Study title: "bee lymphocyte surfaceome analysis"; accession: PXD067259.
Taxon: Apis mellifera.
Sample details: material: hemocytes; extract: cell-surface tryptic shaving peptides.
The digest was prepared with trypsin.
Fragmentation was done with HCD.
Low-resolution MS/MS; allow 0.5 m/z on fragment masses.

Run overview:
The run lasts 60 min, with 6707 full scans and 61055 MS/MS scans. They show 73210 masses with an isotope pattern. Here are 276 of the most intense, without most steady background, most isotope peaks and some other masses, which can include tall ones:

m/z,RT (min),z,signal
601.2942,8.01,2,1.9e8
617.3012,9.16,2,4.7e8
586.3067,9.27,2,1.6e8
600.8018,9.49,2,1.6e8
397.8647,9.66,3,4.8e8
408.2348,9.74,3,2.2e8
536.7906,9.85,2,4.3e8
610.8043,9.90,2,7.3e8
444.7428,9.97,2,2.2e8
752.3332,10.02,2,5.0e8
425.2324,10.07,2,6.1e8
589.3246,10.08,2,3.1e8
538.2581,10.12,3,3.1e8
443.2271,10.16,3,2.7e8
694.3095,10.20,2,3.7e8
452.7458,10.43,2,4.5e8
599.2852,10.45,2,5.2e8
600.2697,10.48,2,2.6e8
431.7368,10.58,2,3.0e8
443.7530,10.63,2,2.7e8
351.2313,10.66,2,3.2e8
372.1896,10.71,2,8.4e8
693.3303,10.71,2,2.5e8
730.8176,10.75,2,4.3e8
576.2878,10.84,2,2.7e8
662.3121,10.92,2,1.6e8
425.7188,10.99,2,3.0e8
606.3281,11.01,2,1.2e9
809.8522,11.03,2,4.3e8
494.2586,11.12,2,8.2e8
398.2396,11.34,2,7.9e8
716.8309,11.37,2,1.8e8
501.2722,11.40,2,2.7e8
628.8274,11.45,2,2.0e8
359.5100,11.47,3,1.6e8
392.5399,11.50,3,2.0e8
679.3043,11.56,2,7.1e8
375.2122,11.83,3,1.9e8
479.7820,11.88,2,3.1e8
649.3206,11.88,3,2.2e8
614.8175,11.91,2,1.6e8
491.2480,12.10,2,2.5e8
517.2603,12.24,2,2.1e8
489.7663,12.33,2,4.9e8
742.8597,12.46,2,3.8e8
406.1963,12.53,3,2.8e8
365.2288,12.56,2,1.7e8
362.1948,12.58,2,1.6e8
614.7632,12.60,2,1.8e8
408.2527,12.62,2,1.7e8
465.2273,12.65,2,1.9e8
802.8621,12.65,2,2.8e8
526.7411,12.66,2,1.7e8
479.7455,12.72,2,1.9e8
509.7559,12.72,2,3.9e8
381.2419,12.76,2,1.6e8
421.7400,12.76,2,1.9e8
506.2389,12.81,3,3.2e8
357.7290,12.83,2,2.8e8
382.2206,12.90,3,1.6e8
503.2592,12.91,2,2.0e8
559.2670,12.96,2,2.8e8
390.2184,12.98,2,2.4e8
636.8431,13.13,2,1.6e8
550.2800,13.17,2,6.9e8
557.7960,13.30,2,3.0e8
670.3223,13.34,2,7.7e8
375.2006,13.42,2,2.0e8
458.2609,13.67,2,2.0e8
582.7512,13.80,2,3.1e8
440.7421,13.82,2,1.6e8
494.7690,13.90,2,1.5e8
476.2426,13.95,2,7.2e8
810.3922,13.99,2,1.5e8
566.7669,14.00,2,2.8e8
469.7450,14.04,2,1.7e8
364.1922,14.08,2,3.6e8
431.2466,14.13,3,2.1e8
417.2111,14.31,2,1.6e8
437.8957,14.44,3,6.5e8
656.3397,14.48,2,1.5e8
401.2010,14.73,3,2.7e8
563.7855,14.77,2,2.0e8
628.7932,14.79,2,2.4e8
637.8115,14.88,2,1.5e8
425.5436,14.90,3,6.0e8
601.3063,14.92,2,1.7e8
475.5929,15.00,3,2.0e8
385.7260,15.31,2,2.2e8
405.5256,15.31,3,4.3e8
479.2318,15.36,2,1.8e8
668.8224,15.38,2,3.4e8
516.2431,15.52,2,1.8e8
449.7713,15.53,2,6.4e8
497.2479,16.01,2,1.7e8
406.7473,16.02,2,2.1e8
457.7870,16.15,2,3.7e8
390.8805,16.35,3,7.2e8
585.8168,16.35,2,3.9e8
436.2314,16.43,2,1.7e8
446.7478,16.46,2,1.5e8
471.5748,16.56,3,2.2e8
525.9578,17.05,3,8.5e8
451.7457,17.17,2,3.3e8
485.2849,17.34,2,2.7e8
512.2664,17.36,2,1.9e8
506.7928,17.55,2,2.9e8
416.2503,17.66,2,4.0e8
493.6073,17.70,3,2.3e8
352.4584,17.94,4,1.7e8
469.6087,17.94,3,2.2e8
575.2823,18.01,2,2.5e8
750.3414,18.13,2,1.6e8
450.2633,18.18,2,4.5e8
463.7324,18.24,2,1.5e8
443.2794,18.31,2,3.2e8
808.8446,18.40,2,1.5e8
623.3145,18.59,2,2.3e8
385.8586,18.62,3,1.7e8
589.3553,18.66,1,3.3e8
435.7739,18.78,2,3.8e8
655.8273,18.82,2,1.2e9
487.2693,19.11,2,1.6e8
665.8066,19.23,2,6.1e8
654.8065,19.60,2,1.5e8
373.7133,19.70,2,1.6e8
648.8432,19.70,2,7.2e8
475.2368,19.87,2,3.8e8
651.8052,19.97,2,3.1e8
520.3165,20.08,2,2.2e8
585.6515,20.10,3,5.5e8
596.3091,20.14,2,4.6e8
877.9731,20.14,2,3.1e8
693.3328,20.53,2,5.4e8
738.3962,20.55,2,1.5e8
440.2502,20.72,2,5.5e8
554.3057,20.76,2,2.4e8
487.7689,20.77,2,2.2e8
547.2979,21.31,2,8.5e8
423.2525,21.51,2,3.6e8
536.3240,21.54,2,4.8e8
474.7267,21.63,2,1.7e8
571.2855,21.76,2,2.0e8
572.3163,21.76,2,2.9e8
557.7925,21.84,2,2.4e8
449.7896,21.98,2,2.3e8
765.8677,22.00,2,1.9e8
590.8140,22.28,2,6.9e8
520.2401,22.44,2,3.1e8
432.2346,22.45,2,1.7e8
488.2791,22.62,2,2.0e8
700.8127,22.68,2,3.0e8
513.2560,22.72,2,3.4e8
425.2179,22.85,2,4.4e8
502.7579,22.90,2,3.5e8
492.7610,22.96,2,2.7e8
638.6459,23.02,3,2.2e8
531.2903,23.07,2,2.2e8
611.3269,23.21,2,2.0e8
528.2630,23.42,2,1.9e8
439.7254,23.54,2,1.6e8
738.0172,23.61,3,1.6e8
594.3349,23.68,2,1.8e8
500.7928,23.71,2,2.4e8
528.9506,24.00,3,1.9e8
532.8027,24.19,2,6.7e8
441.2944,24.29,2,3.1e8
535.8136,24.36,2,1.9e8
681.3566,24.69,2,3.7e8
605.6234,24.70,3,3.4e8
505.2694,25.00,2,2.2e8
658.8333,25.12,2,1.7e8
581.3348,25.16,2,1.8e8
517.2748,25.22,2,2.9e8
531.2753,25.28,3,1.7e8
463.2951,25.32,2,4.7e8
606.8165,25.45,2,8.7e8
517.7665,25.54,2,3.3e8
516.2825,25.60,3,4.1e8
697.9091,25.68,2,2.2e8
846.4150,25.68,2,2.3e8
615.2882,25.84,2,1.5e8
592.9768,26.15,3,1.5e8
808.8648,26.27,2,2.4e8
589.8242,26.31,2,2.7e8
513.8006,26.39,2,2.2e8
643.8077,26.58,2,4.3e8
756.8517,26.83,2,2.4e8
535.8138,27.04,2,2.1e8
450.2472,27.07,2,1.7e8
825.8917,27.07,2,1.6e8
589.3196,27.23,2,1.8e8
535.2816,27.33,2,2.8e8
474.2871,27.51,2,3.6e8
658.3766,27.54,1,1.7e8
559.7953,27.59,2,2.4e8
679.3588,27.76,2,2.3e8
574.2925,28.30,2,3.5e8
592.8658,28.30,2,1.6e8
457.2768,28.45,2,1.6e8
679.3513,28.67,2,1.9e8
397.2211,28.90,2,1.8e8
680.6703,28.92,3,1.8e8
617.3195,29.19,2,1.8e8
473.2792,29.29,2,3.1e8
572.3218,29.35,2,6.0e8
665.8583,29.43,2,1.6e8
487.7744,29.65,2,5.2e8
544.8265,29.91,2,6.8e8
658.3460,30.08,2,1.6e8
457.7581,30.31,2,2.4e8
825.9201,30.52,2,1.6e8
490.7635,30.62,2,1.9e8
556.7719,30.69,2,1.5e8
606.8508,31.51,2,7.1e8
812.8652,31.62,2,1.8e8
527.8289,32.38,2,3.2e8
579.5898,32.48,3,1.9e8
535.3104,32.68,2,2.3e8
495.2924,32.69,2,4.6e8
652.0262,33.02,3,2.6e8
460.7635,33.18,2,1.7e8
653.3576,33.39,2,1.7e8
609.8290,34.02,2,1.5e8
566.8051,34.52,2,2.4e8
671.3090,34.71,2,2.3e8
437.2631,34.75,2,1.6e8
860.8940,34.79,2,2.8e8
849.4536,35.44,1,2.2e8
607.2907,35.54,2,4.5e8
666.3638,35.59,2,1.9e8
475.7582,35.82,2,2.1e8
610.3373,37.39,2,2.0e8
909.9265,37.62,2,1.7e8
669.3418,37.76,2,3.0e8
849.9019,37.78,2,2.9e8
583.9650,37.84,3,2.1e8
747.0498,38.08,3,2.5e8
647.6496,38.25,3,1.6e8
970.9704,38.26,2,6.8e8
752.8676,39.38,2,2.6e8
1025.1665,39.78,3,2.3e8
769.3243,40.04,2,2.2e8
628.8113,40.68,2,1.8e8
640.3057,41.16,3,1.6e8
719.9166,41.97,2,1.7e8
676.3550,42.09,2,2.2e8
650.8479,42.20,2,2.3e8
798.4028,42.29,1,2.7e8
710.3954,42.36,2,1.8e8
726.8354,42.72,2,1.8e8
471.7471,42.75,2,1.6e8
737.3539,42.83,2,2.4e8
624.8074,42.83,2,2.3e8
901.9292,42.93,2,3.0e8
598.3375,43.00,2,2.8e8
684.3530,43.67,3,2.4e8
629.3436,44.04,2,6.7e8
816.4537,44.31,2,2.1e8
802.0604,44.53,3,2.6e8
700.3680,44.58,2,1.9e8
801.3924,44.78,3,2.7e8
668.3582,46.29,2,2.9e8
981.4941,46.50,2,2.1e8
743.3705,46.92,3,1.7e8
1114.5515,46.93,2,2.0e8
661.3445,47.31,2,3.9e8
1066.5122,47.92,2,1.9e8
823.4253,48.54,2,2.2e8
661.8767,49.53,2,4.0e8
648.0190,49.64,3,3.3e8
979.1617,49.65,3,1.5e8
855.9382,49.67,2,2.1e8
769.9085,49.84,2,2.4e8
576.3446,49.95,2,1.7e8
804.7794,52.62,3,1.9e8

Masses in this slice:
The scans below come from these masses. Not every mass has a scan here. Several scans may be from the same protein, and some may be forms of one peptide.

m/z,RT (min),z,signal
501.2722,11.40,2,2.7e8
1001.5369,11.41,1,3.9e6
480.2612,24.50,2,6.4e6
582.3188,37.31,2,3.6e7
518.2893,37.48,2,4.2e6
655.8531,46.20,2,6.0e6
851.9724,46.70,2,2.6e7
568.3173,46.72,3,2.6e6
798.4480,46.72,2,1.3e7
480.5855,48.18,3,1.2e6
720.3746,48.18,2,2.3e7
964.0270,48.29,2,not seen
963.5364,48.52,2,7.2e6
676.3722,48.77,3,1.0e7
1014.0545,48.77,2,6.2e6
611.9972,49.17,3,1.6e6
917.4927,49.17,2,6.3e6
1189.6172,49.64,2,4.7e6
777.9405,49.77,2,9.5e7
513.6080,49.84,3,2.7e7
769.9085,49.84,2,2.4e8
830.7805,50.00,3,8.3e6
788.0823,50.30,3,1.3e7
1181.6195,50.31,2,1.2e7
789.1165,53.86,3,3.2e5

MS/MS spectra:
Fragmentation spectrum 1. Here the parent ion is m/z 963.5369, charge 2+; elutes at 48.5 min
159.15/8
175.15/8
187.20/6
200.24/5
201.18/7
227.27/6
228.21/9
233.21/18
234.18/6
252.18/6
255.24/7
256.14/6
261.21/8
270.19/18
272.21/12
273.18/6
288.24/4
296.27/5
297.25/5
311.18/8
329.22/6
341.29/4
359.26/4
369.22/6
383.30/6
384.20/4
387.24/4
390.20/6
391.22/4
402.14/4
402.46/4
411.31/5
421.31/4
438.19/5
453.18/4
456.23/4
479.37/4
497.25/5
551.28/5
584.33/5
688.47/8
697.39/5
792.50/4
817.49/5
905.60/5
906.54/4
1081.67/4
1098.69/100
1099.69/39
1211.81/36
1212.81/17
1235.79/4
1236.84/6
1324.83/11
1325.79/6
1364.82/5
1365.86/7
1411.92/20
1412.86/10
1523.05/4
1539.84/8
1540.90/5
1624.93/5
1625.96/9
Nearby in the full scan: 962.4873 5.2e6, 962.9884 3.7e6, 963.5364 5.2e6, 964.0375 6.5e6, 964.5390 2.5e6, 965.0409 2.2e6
Fragment assignments:
175.15  y1
390.20  y3
688.47  y6
817.49  y7
1098.69  y10
1211.81  y11
1324.83  y12
1411.92  y13
1539.84  y14
201.18  b2
288.24  b3
387.24  b4
270.19  b3-H2O
369.22  b4-H2O
497.25  b5-H2O
584.33  b6-H2O
359.26  a4
1099.69  y10 13C
1212.81  y11 13C
1325.79  y12 13C
1412.86  y13 13C
1540.90  y14 13C
Putative peptide: ISSVQSIIPALELANSQR (99%)
Protein: Heat shock protein 60A (409384, A0A7M7R753)

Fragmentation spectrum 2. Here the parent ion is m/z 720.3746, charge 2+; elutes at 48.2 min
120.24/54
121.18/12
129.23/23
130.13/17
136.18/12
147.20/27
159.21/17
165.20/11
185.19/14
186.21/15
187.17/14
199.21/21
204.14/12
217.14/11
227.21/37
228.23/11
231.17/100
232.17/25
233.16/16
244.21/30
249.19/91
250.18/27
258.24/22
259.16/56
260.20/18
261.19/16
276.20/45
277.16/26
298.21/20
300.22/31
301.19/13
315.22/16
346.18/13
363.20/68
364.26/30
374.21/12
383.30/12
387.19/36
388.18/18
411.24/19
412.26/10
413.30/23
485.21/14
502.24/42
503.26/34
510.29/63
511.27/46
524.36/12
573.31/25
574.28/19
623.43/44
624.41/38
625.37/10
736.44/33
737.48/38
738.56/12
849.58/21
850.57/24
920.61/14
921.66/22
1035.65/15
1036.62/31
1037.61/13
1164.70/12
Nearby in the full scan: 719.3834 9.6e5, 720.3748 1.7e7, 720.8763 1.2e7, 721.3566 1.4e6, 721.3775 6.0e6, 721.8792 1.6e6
Fragment assignments:
147.20  y1
276.20  y2
363.20  y3
510.29  y4
623.43  y5
736.44  y6
849.58  y7
920.61  y8
1035.65  y9
277.16  b2
1164.70  b10
129.23  y1-H2O
258.24  y2-H2O
346.18  y3-NH3
259.16  b2-H2O
387.19  b3-H2O
502.24  b4-H2O
573.31  b5-H2O
249.19  a2
120.24  F immonium
Putative peptide: EFQDALLLFSEK (99%)
Protein: Heat shock protein 60A (409384, A0A7M7R753)

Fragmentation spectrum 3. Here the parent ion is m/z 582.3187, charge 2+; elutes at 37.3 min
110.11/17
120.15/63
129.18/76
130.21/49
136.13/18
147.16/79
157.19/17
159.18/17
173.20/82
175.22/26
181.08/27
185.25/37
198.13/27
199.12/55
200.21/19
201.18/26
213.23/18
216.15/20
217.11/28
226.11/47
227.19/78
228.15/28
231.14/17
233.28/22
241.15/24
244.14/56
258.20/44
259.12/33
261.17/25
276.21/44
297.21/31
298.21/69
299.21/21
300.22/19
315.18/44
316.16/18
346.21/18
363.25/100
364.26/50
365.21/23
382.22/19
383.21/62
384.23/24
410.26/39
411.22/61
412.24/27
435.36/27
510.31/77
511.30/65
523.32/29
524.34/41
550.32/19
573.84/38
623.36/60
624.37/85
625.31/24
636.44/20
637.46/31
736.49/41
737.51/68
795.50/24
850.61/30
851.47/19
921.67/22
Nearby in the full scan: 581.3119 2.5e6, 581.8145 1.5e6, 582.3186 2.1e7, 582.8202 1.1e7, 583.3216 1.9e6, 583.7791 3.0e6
Relative to scan 2, this peptide measures about 276.11 Da lighter. Shared peaks include that scan's y1, y2, y3, y4, y5 and y6.
Fragment assignments:
147.16  y1
276.21  y2
363.25  y3
510.31  y4
623.36  y5
736.49  y6
244.14  b2
315.18  b3
129.18  y1-H2O
346.21  y3-NH3
226.11  b2-H2O
297.21  b3-H2O
410.26  b4-H2O
411.22  b4-NH3
523.32  b5-H2O
636.44  b6-H2O
216.15  a2
120.15  F immonium
Putative peptide: QDALLLFSEK (99%)
Protein: Heat shock protein 60A (409384, A0A7M7R753)

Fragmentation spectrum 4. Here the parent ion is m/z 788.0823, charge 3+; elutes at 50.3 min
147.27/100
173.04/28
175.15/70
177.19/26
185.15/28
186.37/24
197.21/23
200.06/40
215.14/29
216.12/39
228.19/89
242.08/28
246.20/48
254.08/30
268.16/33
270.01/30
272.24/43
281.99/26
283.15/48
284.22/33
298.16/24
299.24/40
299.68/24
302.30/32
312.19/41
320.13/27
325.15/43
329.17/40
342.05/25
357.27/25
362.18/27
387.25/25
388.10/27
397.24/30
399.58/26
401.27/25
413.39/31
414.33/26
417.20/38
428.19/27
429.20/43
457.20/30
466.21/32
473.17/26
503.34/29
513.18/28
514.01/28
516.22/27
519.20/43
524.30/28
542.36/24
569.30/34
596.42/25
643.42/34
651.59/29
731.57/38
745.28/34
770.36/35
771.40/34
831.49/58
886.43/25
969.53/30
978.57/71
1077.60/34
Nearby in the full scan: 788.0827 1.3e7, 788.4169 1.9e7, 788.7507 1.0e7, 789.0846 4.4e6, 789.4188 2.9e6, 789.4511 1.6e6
Fragment assignments:
147.27  y1
246.20  y2
831.49  y8
978.57  y9
1077.60  y10
173.04  b2
643.42  b13²⁺
228.19  y2-H2O
Putative peptide: ATLQDMAILTGGIVFGDDANLVK (99%)
Protein: Heat shock protein 60A (409384, A0A7M7R753)

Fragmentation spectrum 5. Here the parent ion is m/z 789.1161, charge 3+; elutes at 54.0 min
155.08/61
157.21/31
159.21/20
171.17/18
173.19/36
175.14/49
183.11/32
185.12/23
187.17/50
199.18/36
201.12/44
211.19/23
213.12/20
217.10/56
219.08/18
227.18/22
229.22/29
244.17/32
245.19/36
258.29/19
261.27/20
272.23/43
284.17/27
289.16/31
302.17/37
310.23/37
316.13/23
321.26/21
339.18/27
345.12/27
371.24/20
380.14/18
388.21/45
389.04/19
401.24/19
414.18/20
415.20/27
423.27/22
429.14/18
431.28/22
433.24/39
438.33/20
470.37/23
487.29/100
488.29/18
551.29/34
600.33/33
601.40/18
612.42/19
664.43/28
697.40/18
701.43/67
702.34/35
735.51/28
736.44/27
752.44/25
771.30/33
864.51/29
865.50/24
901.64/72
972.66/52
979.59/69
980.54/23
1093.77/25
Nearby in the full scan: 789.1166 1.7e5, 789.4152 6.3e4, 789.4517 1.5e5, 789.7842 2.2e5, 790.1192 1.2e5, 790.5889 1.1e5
Fragment assignments:
175.14  y1
289.16  y2
388.21  y3
487.29  y4
244.17  y4²⁺
600.33  y5
701.43  y6
901.64  y8
972.66  y9
339.18  b3
438.33  b4
664.43  b6
735.51  b7
864.51  b8
433.24  b8²⁺
979.59  b9
697.40  b13²⁺
157.21  y1-H2O
371.24  y3-NH3
321.26  b3-H2O
551.29  y10²⁺ or b5
488.29  y4 13C
702.34  y6 13C
980.54  b9 13C
Putative peptide: KPLVIIAEDIDGEALSTLVVNR (99%)
Protein: Heat shock protein 60A (409384, A0A7M7R753)

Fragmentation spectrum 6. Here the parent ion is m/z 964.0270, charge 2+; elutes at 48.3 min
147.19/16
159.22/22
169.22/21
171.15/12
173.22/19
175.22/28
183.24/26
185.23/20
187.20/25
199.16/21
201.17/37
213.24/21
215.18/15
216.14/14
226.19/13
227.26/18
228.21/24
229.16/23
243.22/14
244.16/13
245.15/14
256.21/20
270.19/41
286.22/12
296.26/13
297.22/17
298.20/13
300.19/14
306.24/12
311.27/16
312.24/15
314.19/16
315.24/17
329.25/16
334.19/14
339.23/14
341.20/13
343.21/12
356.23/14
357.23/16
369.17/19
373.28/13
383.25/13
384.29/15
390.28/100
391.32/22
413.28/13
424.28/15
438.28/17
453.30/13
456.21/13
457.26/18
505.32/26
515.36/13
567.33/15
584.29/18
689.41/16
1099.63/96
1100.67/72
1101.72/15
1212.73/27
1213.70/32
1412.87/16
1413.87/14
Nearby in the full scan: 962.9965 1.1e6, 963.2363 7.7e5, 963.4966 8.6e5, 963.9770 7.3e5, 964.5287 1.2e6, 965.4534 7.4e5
Compared with scan 1, this peptide measures about 0.98 Da heavier. The peaks in common include scan 1's b2, y1 and y3.
Fragment assignments:
175.22  y1
390.28  y3
505.32  y4
689.41  y6
1099.63  y10
1212.73  y11
1412.87  y13
201.17  b2
515.36  b5
286.22  y2-NH3
373.28  y3-NH3
183.24  b2-H2O
270.19  b3-H2O
584.29  b6-H2O
173.22  a2
391.32  y3 13C
1100.67  y10 13C
1413.87  y13 13C
Putative peptide: ISSVQSIIPALELAN[Deamidated]SQR (85%)
Protein: Heat shock protein 60A (409384, A0A7M7R753)

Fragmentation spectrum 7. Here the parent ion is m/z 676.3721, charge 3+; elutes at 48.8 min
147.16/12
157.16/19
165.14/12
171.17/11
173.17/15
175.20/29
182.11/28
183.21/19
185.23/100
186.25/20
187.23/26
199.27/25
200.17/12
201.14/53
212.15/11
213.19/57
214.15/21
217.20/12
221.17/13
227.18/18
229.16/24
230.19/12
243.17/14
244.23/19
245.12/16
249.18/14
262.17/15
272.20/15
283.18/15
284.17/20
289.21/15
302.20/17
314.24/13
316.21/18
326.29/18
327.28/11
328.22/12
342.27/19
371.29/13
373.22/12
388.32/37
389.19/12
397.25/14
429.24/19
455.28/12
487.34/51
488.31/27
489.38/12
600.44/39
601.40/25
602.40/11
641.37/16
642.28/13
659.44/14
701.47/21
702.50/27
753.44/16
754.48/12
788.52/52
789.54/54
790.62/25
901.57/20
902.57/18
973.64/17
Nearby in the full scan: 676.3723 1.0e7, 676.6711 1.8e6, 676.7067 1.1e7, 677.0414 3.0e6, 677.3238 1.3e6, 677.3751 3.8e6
Against scan 5, this peptide measures about 338.23 Da lighter. The peaks in common include that scan's y1, y2, y3, y4, y4²⁺, y5, y6 and y8. Shifted by that mass: scan 5's b6 to 326.29 (b3 here), b7 to 397.25 (b4 here), b9 to 641.37 (b6 here).
Fragment assignments:
175.20  y1
289.21  y2
388.32  y3
487.34  y4
244.23  y4²⁺
600.44  y5
701.47  y6
788.52  y7
901.57  y8
213.19  b2
326.29  b3
397.25  b4
641.37  b6
157.16  y1-H2O
272.20  y2-NH3
371.29  y3-NH3
185.23  a2
389.19  y3 13C
Putative peptide: VIIAEDIDGEALSTLVVNR (99%)
Protein: Heat shock protein 60A (409384, A0A7M7R753)

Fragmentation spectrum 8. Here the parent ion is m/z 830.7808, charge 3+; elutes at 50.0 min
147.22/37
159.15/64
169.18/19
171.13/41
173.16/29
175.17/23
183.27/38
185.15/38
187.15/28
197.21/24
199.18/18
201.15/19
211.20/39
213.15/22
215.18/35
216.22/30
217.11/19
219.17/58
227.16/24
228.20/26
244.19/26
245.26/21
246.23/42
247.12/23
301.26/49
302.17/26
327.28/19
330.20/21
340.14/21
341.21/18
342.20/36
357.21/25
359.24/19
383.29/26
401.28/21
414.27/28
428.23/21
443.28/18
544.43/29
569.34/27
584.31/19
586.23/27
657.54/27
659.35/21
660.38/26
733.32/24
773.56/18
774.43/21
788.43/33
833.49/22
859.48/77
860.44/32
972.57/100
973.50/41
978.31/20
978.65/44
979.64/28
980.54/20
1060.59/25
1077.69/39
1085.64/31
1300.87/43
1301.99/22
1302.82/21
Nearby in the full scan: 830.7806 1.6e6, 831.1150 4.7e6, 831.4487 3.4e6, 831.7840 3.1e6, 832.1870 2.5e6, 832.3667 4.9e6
Against scan 4, the neutral mass is about 128.10 Da heavier. The peaks in common include scan 4's y1, y2, y9 and y10. Moved by the same mass: that scan's b2 to 301.26 (b3 here).
Fragment assignments:
147.22  y1
246.23  y2
359.24  y3
544.43  y5
659.35  y6
774.43  y7
978.65  y9
1077.69  y10
301.26  b3
414.27  b4
657.54  b6
788.43  b7
859.48  b8
972.57  b9
1085.64  b10
1300.87  b13
228.20  y2-H2O
1060.59  y10-NH3
860.44  b8 13C
973.50  b9 13C
979.64  y9 13C
1301.99  b13 13C
Putative peptide: KATLQDMAILTGGIVFGDDANLVK (99%)
Protein: Heat shock protein 60A (409384, A0A7M7R753)

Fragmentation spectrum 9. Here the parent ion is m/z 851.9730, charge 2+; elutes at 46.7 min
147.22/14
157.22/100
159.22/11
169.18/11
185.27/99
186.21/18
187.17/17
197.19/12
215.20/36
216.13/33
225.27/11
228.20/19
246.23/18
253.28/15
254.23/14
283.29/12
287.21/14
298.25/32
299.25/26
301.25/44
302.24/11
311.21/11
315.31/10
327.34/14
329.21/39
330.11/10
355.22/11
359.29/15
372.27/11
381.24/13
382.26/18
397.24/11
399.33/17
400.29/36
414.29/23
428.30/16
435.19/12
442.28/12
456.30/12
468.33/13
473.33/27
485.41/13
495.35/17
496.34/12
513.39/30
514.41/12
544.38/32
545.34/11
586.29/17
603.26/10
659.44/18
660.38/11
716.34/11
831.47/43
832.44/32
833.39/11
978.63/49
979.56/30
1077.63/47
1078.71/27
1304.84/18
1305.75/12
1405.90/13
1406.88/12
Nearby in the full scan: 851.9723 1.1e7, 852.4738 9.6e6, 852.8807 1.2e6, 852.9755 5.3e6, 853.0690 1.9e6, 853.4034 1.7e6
Relative to scan 4, this peptide measures about 659.29 Da lighter. Recurring here: that scan's y1, y2, y8, y9 and y10.
Fragment assignments:
147.22  y1
246.23  y2
359.29  y3
473.33  y4
544.38  y5
659.44  y6
831.47  y8
978.63  y9
1077.63  y10
1304.84  y13
1405.90  y14
185.27  b2
298.25  b3
399.33  b4
456.30  b5
513.39  b6
228.20  y2-H2O
381.24  b4-H2O
495.35  b6-H2O
157.22  a2
428.30  a5
485.41  a6
514.41  b6 13C
545.34  y5 13C
979.56  y9 13C
1078.71  y10 13C
1305.75  y13 13C
1406.88  y14 13C
Putative peptide: AILTGGIVFGDDANLVK (99%)
Protein: Heat shock protein 60A (409384, A0A7M7R753)

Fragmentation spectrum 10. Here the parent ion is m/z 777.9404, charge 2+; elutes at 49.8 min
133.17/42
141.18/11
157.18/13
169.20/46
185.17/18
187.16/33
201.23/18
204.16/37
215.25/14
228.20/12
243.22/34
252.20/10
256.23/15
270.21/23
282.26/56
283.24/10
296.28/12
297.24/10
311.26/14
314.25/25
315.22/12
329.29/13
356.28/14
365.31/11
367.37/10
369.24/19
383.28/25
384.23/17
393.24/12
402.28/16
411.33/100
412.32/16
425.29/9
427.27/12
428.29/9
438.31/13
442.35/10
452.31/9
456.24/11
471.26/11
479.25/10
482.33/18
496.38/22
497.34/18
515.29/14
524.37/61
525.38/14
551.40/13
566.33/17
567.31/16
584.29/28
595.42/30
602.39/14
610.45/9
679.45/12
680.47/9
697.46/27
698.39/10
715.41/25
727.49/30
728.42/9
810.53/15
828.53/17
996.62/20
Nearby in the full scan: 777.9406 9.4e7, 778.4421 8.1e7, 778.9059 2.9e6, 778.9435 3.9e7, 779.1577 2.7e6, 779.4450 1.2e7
Against scan 6, the neutral mass is about 372.17 Da lighter. Recurring here: that scan's b2 and b5. Shifted by that mass: scan 6's y4 to 133.17 (y1 here), y10 to 727.49 (y7 here).
Fragment assignments:
133.17  y1
204.16  y2
727.49  y7
201.23  b2
515.29  b5
602.39  b6
715.41  b7
828.53  b8
996.62  b10
187.16  y2-NH3
270.21  b3-H2O
369.24  b4-H2O
584.29  b6-H2O
697.46  b7-H2O
810.53  b8-H2O
728.42  y7 13C
Putative peptide: ISSVQSIIPALELAN (99%)
Protein: Heat shock protein 60A (409384, A0A7M7R753)

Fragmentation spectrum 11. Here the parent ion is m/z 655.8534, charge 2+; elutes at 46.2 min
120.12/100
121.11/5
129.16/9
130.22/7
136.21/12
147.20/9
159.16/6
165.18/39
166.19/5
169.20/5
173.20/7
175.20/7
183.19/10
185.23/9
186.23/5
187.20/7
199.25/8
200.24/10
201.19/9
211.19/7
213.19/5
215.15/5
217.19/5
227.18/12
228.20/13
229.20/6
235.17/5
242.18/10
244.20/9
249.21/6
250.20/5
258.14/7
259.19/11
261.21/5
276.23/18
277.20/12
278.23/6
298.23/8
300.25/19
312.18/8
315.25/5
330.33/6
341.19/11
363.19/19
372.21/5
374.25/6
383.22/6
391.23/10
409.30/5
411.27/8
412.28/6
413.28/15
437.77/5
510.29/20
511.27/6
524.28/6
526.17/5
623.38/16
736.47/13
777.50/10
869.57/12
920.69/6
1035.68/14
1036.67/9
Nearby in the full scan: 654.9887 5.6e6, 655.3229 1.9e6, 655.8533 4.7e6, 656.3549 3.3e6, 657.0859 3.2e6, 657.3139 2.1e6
Relative to scan 2, the neutral mass is about 129.04 Da lighter. Shared peaks include that scan's y1, y4, y5, y6 and y8.
Fragment assignments:
147.20  y1
510.29  y4
623.38  y5
736.47  y6
920.69  y8
391.23  b3
129.16  y1-H2O
374.25  b3-NH3
259.19  b2-NH3 or y2-NH3
276.23  y2 or b2
363.19  a3 or y3
1035.68  y9 or b9
511.27  y4 13C
Putative peptide: FQDALLLFSEK (99%)
Protein: Heat shock protein 60A (409384, A0A7M7R753)

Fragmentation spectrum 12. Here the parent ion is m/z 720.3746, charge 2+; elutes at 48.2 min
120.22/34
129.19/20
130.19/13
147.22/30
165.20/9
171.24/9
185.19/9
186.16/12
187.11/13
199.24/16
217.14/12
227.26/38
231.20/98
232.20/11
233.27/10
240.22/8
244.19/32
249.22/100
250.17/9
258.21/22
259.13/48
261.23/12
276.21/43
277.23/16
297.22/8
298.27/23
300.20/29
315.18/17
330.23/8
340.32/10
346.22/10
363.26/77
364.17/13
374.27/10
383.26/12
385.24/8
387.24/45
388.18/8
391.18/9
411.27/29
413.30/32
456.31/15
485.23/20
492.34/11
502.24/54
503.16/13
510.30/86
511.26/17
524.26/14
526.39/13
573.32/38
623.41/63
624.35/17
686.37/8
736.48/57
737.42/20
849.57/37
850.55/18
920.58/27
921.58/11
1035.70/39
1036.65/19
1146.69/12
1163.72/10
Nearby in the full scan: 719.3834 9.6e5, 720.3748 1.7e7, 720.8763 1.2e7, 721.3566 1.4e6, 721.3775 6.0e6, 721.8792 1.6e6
Same precursor as scan 2 and at about the same time. The peaks in common include that scan's y2, y3, y4, y5, y6, y7, y8 and y9.
Fragment assignments:
147.22  y1
276.21  y2
363.26  y3
510.30  y4
623.41  y5
736.48  y6
849.57  y7
920.58  y8
1035.70  y9
1163.72  y10
129.19  y1-H2O
258.21  y2-H2O
346.22  y3-NH3
259.13  b2-H2O
387.24  b3-H2O
502.24  b4-H2O
573.32  b5-H2O
686.37  b6-H2O
249.22  a2
492.34  y4-H2O or a4
1146.69  y10-NH3 or b10-H2O
120.22  F immonium
364.17  y3 13C
511.26  y4 13C
624.35  y5 13C
737.42  y6 13C
850.55  y7 13C
921.58  y8 13C
1036.65  y9 13C
Putative peptide: EFQDALLLFSEK (99%)
Protein: Heat shock protein 60A (409384, A0A7M7R753)

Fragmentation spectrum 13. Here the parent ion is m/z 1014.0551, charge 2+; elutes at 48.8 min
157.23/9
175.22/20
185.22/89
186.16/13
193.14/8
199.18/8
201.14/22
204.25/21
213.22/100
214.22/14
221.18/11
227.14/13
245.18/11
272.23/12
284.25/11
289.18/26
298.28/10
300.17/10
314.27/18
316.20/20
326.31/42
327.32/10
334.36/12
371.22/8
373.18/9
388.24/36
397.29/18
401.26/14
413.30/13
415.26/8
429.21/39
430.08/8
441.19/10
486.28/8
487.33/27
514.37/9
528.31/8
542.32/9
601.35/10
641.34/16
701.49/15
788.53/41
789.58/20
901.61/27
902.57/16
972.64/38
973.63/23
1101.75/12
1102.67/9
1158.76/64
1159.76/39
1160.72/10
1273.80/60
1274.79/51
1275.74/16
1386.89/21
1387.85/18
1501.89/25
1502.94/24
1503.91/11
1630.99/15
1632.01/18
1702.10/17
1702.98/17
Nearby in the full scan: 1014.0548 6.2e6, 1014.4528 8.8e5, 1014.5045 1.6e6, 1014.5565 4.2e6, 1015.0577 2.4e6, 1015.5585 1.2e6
Same neutral mass as scan 7, at another charge and at about the same time. The peaks in common include scan 7's b6, y1, y2, y3, y4, y6, y7 and y8.
Fragment assignments:
175.22  y1
289.18  y2
388.24  y3
487.33  y4
701.49  y6
788.53  y7
901.61  y8
972.64  y9
1101.75  y10
1158.76  y11
1273.80  y12
1386.89  y13
1501.89  y14
1630.99  y15
213.22  b2
326.31  b3
397.29  b4
641.34  b6
528.31  b10²⁺
157.23  y1-H2O
272.23  y2-NH3
371.22  y3-NH3
542.32  y10-H2O²⁺
185.22  a2
298.28  a3
789.58  y7 13C
902.57  y8 13C
973.63  y9 13C
1102.67  y10 13C
1159.76  y11 13C
1274.79  y12 13C
1387.85  y13 13C
1502.94  y14 13C
1632.01  y15 13C
Putative peptide: VIIAEDIDGEALSTLVVNR (99%)
Protein: Heat shock protein 60A (409384, A0A7M7R753)

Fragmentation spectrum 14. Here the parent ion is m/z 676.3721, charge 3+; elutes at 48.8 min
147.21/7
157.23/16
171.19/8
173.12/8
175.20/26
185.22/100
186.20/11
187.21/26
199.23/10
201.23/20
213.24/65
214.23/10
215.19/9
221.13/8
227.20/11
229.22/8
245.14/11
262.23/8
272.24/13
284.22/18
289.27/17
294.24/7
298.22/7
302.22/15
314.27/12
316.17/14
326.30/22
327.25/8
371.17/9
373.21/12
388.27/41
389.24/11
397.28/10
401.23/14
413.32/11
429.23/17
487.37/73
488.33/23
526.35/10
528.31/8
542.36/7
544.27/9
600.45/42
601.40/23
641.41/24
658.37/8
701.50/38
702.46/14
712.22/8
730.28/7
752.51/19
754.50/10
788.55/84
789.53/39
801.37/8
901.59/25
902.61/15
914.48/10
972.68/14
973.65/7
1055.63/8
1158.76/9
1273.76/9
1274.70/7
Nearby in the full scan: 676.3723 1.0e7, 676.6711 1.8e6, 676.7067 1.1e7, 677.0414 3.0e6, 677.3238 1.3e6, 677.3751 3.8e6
The same precursor as scan 7 and at about the same time. Shared peaks include scan 7's y1, y2, y3, y4, y5, y6, y7 and y8.
Fragment assignments:
175.20  y1
289.27  y2
388.27  y3
487.37  y4
600.45  y5
701.50  y6
788.55  y7
901.59  y8
972.68  y9
1158.76  y11
1273.76  y12
213.24  b2
326.30  b3
397.28  b4
526.35  b5
641.41  b6
754.50  b7
1055.63  b10
528.31  b10²⁺
272.24  y2-NH3
542.36  y10-H2O²⁺
185.22  a2
298.22  a3
389.24  y3 13C
488.33  y4 13C
702.46  y6 13C
789.53  y7 13C
902.61  y8 13C
973.65  y9 13C
1274.70  y12 13C
Putative peptide: VIIAEDIDGEALSTLVVNR (99%)
Protein: Heat shock protein 60A (409384, A0A7M7R753)

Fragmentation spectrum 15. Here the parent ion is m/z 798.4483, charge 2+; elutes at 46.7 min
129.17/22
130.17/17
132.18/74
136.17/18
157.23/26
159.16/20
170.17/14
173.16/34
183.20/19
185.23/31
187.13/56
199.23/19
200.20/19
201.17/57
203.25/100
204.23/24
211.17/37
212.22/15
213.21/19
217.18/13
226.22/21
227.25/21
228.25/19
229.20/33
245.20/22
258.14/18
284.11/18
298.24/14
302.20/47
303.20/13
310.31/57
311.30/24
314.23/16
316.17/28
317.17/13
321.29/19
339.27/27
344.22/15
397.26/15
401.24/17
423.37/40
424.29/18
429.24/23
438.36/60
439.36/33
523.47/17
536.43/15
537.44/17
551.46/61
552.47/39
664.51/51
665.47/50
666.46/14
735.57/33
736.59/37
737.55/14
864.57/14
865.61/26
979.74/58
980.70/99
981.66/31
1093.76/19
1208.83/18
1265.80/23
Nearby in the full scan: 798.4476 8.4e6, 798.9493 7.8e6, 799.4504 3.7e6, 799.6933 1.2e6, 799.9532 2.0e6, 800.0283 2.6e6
Relative to scan 5, the neutral mass is about 769.44 Da lighter. Recurring here: scan 5's b3, b4, b6, b7, b8 and b9. Shifted by that mass: scan 5's y8 to 132.18 (y1 here), y9 to 203.25 (y2 here).
Fragment assignments:
132.18  y1
203.25  y2
226.22  b2
339.27  b3
438.36  b4
551.46  b5
664.51  b6
735.57  b7
864.57  b8
979.74  b9
185.23  y2-H2O
314.23  y3-H2O
321.29  b3-H2O
523.47  a5
Putative peptide: KPLVIIAEDIDGEAL (99%)
Protein: Heat shock protein 60A (409384, A0A7M7R753)

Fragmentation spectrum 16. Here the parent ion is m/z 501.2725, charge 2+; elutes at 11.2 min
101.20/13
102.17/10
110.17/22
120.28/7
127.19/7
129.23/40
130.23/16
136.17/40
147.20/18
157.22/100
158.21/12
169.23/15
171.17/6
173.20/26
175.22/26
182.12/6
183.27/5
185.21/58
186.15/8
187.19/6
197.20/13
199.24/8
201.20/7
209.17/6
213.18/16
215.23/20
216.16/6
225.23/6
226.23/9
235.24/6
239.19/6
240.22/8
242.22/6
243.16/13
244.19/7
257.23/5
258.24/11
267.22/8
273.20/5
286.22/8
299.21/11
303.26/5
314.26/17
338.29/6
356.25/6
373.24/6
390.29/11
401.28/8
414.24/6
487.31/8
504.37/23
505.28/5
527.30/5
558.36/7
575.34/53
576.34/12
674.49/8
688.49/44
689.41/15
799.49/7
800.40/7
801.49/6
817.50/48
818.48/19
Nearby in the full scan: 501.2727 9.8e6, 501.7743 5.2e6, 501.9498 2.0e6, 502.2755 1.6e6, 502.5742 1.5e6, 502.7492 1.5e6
Compared with scan 1, this peptide measures about 924.53 Da lighter. The peaks in common include scan 1's y1, y3, y6 and y7.
Fragment assignments:
175.22  y1
303.26  y2
390.29  y3
504.37  y4
575.34  y5
688.49  y6
817.50  y7
185.21  b2
314.26  b3
373.24  y3-NH3
487.31  y4-NH3
558.36  y5-NH3
157.22  a2
505.28  y4 13C
576.34  y5 13C
689.41  y6 13C
818.48  y7 13C
Putative peptide: ALELANSQR (99%)
Protein: Heat shock protein 60A (409384, A0A7M7R753)

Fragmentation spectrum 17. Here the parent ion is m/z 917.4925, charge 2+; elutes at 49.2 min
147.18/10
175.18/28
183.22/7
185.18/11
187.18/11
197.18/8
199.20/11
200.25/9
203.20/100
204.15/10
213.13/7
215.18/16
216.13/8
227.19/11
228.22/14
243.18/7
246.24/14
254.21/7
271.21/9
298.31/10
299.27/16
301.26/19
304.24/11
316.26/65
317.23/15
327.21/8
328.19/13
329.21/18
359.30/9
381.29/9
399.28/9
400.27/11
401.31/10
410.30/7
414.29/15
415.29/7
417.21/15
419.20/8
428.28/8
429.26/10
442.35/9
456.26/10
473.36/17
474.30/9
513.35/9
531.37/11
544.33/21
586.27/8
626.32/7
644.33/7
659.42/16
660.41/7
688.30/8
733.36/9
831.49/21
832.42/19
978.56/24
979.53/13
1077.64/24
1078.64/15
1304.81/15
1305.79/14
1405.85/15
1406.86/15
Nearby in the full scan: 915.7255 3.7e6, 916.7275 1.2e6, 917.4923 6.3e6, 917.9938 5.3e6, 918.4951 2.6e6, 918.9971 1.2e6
Compared with scan 9, the neutral mass is about 131.04 Da heavier. The peaks in common include that scan's y4, y5, y6, y8, y9, y10, y13 and y14. Moved by the same mass: that scan's b2 to 316.26 (b3 here), b3 to 429.26 (b4 here), b6 to 644.33 (b7 here).
Fragment assignments:
147.18  y1
246.24  y2
359.30  y3
473.36  y4
544.33  y5
659.42  y6
831.49  y8
978.56  y9
1077.64  y10
1304.81  y13
1405.85  y14
203.20  b2
316.26  b3
429.26  b4
644.33  b7
228.22  y2-H2O
456.26  y4-NH3
185.18  b2-H2O
298.31  b3-H2O
513.35  b5-NH3
626.32  b7-H2O
175.18  a2
660.41  y6 13C
979.53  y9 13C
1078.64  y10 13C
1305.79  y13 13C
1406.86  y14 13C
Putative peptide: MAILTGGIVFGDDANLVK (99%)
Protein: Heat shock protein 60A (409384, A0A7M7R753)

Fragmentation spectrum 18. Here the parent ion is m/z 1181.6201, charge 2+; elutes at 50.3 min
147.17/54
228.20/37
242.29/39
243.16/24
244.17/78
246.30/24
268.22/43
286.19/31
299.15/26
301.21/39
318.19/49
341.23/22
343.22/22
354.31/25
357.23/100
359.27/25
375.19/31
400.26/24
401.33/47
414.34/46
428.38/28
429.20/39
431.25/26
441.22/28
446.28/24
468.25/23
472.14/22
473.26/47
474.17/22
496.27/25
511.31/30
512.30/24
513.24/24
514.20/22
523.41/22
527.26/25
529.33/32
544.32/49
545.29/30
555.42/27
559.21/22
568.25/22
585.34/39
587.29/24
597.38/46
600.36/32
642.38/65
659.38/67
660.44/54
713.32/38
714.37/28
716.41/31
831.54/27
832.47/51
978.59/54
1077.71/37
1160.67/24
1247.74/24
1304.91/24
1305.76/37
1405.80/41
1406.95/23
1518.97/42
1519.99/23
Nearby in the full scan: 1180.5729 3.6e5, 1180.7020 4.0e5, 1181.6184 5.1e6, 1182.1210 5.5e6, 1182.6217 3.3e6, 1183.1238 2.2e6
Same neutral mass as scan 4, in a different charge state and at about the same time. Shared peaks include scan 4's y1, y2, y8, y9 and y10.
Fragment assignments:
147.17  y1
246.30  y2
359.27  y3
473.26  y4
544.32  y5
659.38  y6
831.54  y8
978.59  y9
1077.71  y10
1247.74  y12
1304.91  y13
1405.80  y14
1518.97  y15
286.19  b3
414.34  b4
529.33  b5
228.20  y2-H2O
341.23  y3-H2O
527.26  y5-NH3
268.22  b3-H2O
511.31  b5-H2O
642.38  b6-H2O
713.32  b7-H2O
1406.95  y14 13C
1519.99  y15 13C
Putative peptide: ATLQDMAILTGGIVFGDDANLVK (99%)
Protein: Heat shock protein 60A (409384, A0A7M7R753)

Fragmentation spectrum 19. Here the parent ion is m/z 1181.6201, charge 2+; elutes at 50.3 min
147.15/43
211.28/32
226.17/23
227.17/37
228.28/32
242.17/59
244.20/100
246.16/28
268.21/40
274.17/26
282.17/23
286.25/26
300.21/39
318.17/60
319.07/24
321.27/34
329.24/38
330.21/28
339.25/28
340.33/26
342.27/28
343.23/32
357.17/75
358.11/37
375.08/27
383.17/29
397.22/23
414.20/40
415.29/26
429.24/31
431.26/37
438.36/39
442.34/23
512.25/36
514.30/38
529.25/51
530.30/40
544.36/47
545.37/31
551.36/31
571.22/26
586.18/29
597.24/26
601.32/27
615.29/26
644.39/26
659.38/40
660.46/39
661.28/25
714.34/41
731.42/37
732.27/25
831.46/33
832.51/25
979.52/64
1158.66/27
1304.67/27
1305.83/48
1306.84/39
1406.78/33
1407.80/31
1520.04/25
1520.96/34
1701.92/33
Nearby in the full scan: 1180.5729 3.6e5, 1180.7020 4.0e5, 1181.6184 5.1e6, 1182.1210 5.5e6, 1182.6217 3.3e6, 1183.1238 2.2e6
The same precursor as scan 18 and at about the same time. Recurring here: scan 18's b4, b5, y1, y2, y5, y6, y8 and y13.
Fragment assignments:
147.15  y1
246.16  y2
544.36  y5
659.38  y6
831.46  y8
1304.67  y13
286.25  b3
414.20  b4
529.25  b5
731.42  b7
342.27  y3-NH3
268.21  b3-H2O
397.22  b4-NH3
512.25  b5-NH3
714.34  b7-NH3
Putative peptide: ATLQDMAILTGGIVFGDDANLVK (99%)
Protein: Heat shock protein 60A (409384, A0A7M7R753)

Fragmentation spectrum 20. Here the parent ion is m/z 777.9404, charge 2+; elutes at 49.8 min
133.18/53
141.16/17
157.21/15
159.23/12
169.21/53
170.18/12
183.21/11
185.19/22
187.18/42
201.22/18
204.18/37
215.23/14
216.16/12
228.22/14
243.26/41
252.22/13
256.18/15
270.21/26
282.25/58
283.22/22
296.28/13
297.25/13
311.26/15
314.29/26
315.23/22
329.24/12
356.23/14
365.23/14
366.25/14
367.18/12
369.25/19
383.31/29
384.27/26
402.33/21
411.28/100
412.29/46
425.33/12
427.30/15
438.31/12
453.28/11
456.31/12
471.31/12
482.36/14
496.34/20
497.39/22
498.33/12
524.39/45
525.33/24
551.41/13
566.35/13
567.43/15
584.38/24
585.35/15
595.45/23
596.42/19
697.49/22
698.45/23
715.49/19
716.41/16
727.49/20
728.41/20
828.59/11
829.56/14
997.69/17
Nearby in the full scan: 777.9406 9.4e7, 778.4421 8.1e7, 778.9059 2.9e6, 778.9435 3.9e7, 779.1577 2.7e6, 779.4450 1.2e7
Same precursor as scan 10 and at about the same time. The peaks in common include scan 10's b2, b7, b8, y1, y2 and y7.
Fragment assignments:
133.18  y1
204.18  y2
727.49  y7
201.22  b2
715.49  b7
828.59  b8
183.21  b2-H2O
270.21  b3-H2O
369.25  b4-H2O
497.39  b5-H2O
584.38  b6-H2O
697.49  b7-H2O
698.45  b7-NH3
Putative peptide: ISSVQSIIPALELAN (90%)
Protein: Heat shock protein 60A (409384, A0A7M7R753)

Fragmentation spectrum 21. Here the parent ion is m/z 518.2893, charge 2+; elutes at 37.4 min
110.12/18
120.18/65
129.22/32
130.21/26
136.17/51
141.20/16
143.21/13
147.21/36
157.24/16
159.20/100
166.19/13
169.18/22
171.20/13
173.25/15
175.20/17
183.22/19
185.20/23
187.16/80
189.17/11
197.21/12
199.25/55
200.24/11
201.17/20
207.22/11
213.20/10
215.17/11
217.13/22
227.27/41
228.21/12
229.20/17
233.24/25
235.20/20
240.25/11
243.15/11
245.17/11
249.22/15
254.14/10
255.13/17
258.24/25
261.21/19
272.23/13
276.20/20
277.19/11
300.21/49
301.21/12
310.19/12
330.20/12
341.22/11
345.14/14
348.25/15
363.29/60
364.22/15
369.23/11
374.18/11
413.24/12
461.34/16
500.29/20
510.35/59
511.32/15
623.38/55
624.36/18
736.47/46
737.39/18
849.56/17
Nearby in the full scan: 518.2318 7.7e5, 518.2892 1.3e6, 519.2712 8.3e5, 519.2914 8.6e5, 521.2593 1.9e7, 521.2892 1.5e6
Relative to scan 3, the neutral mass is about 128.06 Da lighter. Recurring here: scan 3's y1, y2, y3, y4, y5 and y6. Shifted by that mass: that scan's b3 to 187.16 (b2 here).
Fragment assignments:
147.21  y1
276.20  y2
363.29  y3
510.35  y4
623.38  y5
736.47  y6
849.56  y7
187.16  b2
300.21  b3
413.24  b4
129.22  y1-H2O
258.24  y2-H2O
169.18  b2-H2O
159.20  a2
272.23  a3
120.18  F immonium
364.22  y3 13C
511.32  y4 13C
624.36  y5 13C
737.39  y6 13C
Putative peptide: DALLLFSEK (99%)
Protein: Heat shock protein 60A (409384, A0A7M7R753)

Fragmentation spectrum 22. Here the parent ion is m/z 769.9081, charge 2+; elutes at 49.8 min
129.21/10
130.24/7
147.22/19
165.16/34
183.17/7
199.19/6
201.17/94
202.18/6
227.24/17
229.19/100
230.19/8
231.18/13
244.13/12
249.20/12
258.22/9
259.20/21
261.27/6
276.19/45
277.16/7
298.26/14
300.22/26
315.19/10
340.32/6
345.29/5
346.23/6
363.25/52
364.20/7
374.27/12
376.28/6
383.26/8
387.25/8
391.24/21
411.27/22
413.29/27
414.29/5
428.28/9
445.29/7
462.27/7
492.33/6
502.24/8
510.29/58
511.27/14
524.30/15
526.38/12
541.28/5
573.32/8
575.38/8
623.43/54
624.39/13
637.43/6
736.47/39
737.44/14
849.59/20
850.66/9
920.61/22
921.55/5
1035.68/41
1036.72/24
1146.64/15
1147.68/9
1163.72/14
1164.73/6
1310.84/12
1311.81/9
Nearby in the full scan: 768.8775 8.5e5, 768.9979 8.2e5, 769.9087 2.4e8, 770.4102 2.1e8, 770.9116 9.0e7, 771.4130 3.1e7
Relative to scan 2, the neutral mass is about 99.07 Da heavier. The peaks in common include that scan's y2, y3, y4, y5, y6, y7, y8 and y9. Shifted by that mass: scan 2's b2 to 376.28 (b3 here).
Fragment assignments:
147.22  y1
276.19  y2
363.25  y3
510.29  y4
623.43  y5
736.47  y6
849.59  y7
920.61  y8
1035.68  y9
1163.72  y10
1310.84  y11
229.19  b2
376.28  b3
129.21  y1-H2O
258.22  y2-H2O
259.20  y2-NH3
345.29  y3-H2O
346.23  y3-NH3
492.33  y4-H2O
1146.64  y10-NH3
201.17  a2
364.20  y3 13C
511.27  y4 13C
624.39  y5 13C
737.44  y6 13C
850.66  y7 13C
921.55  y8 13C
1036.72  y9 13C
1147.68  y10-NH3 13C
1164.73  y10 13C
1311.81  y11 13C
Putative peptide: VEFQDALLLFSEK (99%)
Protein: Heat shock protein 60A (409384, A0A7M7R753)

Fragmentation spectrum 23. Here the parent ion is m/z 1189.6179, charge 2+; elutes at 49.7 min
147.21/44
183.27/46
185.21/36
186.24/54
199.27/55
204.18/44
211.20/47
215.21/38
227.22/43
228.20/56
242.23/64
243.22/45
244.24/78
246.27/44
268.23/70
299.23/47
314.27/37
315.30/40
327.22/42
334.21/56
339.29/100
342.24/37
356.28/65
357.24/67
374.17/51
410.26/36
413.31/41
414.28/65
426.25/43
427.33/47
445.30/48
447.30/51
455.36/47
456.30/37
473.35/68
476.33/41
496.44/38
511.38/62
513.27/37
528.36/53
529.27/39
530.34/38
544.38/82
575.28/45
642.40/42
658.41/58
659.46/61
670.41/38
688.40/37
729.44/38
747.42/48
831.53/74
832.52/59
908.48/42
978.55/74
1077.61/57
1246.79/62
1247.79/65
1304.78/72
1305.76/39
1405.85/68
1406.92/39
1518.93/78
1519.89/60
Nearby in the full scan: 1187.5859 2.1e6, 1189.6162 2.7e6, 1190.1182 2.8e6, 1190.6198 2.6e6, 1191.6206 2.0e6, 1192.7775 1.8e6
Against scan 18, this peptide measures about 16.00 Da heavier. Shared peaks include scan 18's y6, y8, y9, y10, y12, y13, y14 and y15.
Fragment assignments:
147.21  y1
246.27  y2
473.35  y4
544.38  y5
659.46  y6
831.53  y8
978.55  y9
1077.61  y10
1247.79  y12
1304.78  y13
1405.85  y14
1518.93  y15
414.28  b4
747.42  b7
455.36  y4-H2O
268.23  b3-H2O
729.44  b7-H2O
1305.76  y13 13C
1406.92  y14 13C
1519.89  y15 13C
Putative peptide: ATLQDM[Oxidation]AILTGGIVFGDDANLVK (99%)
Protein: Heat shock protein 60A (409384, A0A7M7R753)

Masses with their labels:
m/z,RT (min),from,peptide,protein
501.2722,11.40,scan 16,ALELANSQR,Heat shock protein 60A (A0A7M7R753)
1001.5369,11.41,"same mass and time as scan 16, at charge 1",ALELANSQR,Heat shock protein 60A (A0A7M7R753)
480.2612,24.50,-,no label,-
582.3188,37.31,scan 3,QDALLLFSEK,Heat shock protein 60A (A0A7M7R753)
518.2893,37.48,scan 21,DALLLFSEK,Heat shock protein 60A (A0A7M7R753)
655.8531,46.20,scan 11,FQDALLLFSEK,Heat shock protein 60A (A0A7M7R753)
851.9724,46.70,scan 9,AILTGGIVFGDDANLVK,Heat shock protein 60A (A0A7M7R753)
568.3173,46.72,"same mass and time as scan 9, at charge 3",AILTGGIVFGDDANLVK,Heat shock protein 60A (A0A7M7R753)
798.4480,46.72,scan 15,KPLVIIAEDIDGEAL,Heat shock protein 60A (A0A7M7R753)
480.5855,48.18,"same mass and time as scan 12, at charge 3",EFQDALLLFSEK,Heat shock protein 60A (A0A7M7R753)
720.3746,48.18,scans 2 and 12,EFQDALLLFSEK,Heat shock protein 60A (A0A7M7R753)
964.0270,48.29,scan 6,ISSVQSIIPALELAN[Deamidated]SQR,Heat shock protein 60A (A0A7M7R753)
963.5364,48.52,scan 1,ISSVQSIIPALELANSQR,Heat shock protein 60A (A0A7M7R753)
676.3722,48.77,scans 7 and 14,VIIAEDIDGEALSTLVVNR,Heat shock protein 60A (A0A7M7R753)
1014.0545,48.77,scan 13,VIIAEDIDGEALSTLVVNR,Heat shock protein 60A (A0A7M7R753)
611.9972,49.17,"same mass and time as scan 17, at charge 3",MAILTGGIVFGDDANLVK,Heat shock protein 60A (A0A7M7R753)
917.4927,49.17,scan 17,MAILTGGIVFGDDANLVK,Heat shock protein 60A (A0A7M7R753)
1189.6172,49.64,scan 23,ATLQDM[Oxidation]AILTGGIVFGDDANLVK,Heat shock protein 60A (A0A7M7R753)
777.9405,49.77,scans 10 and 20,ISSVQSIIPALELAN,Heat shock protein 60A (A0A7M7R753)
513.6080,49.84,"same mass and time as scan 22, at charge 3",VEFQDALLLFSEK,Heat shock protein 60A (A0A7M7R753)
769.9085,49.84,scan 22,VEFQDALLLFSEK,Heat shock protein 60A (A0A7M7R753)
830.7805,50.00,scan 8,KATLQDMAILTGGIVFGDDANLVK,Heat shock protein 60A (A0A7M7R753)
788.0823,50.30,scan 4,ATLQDMAILTGGIVFGDDANLVK,Heat shock protein 60A (A0A7M7R753)
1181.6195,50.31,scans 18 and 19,ATLQDMAILTGGIVFGDDANLVK,Heat shock protein 60A (A0A7M7R753)
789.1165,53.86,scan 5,KPLVIIAEDIDGEALSTLVVNR,Heat shock protein 60A (A0A7M7R753)

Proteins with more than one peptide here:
- Scans 1, 2, 3, 4, 5, 6, 7, 8, 9, 10, 11, 12, 13, 14, 15, 16, 17, 18, 19, 20, 21, 22 and 23: 15 peptides of Heat shock protein 60A (409384, A0A7M7R753). These scans cover residues 232-244, 246-285 and 305-328 of its 570 residues.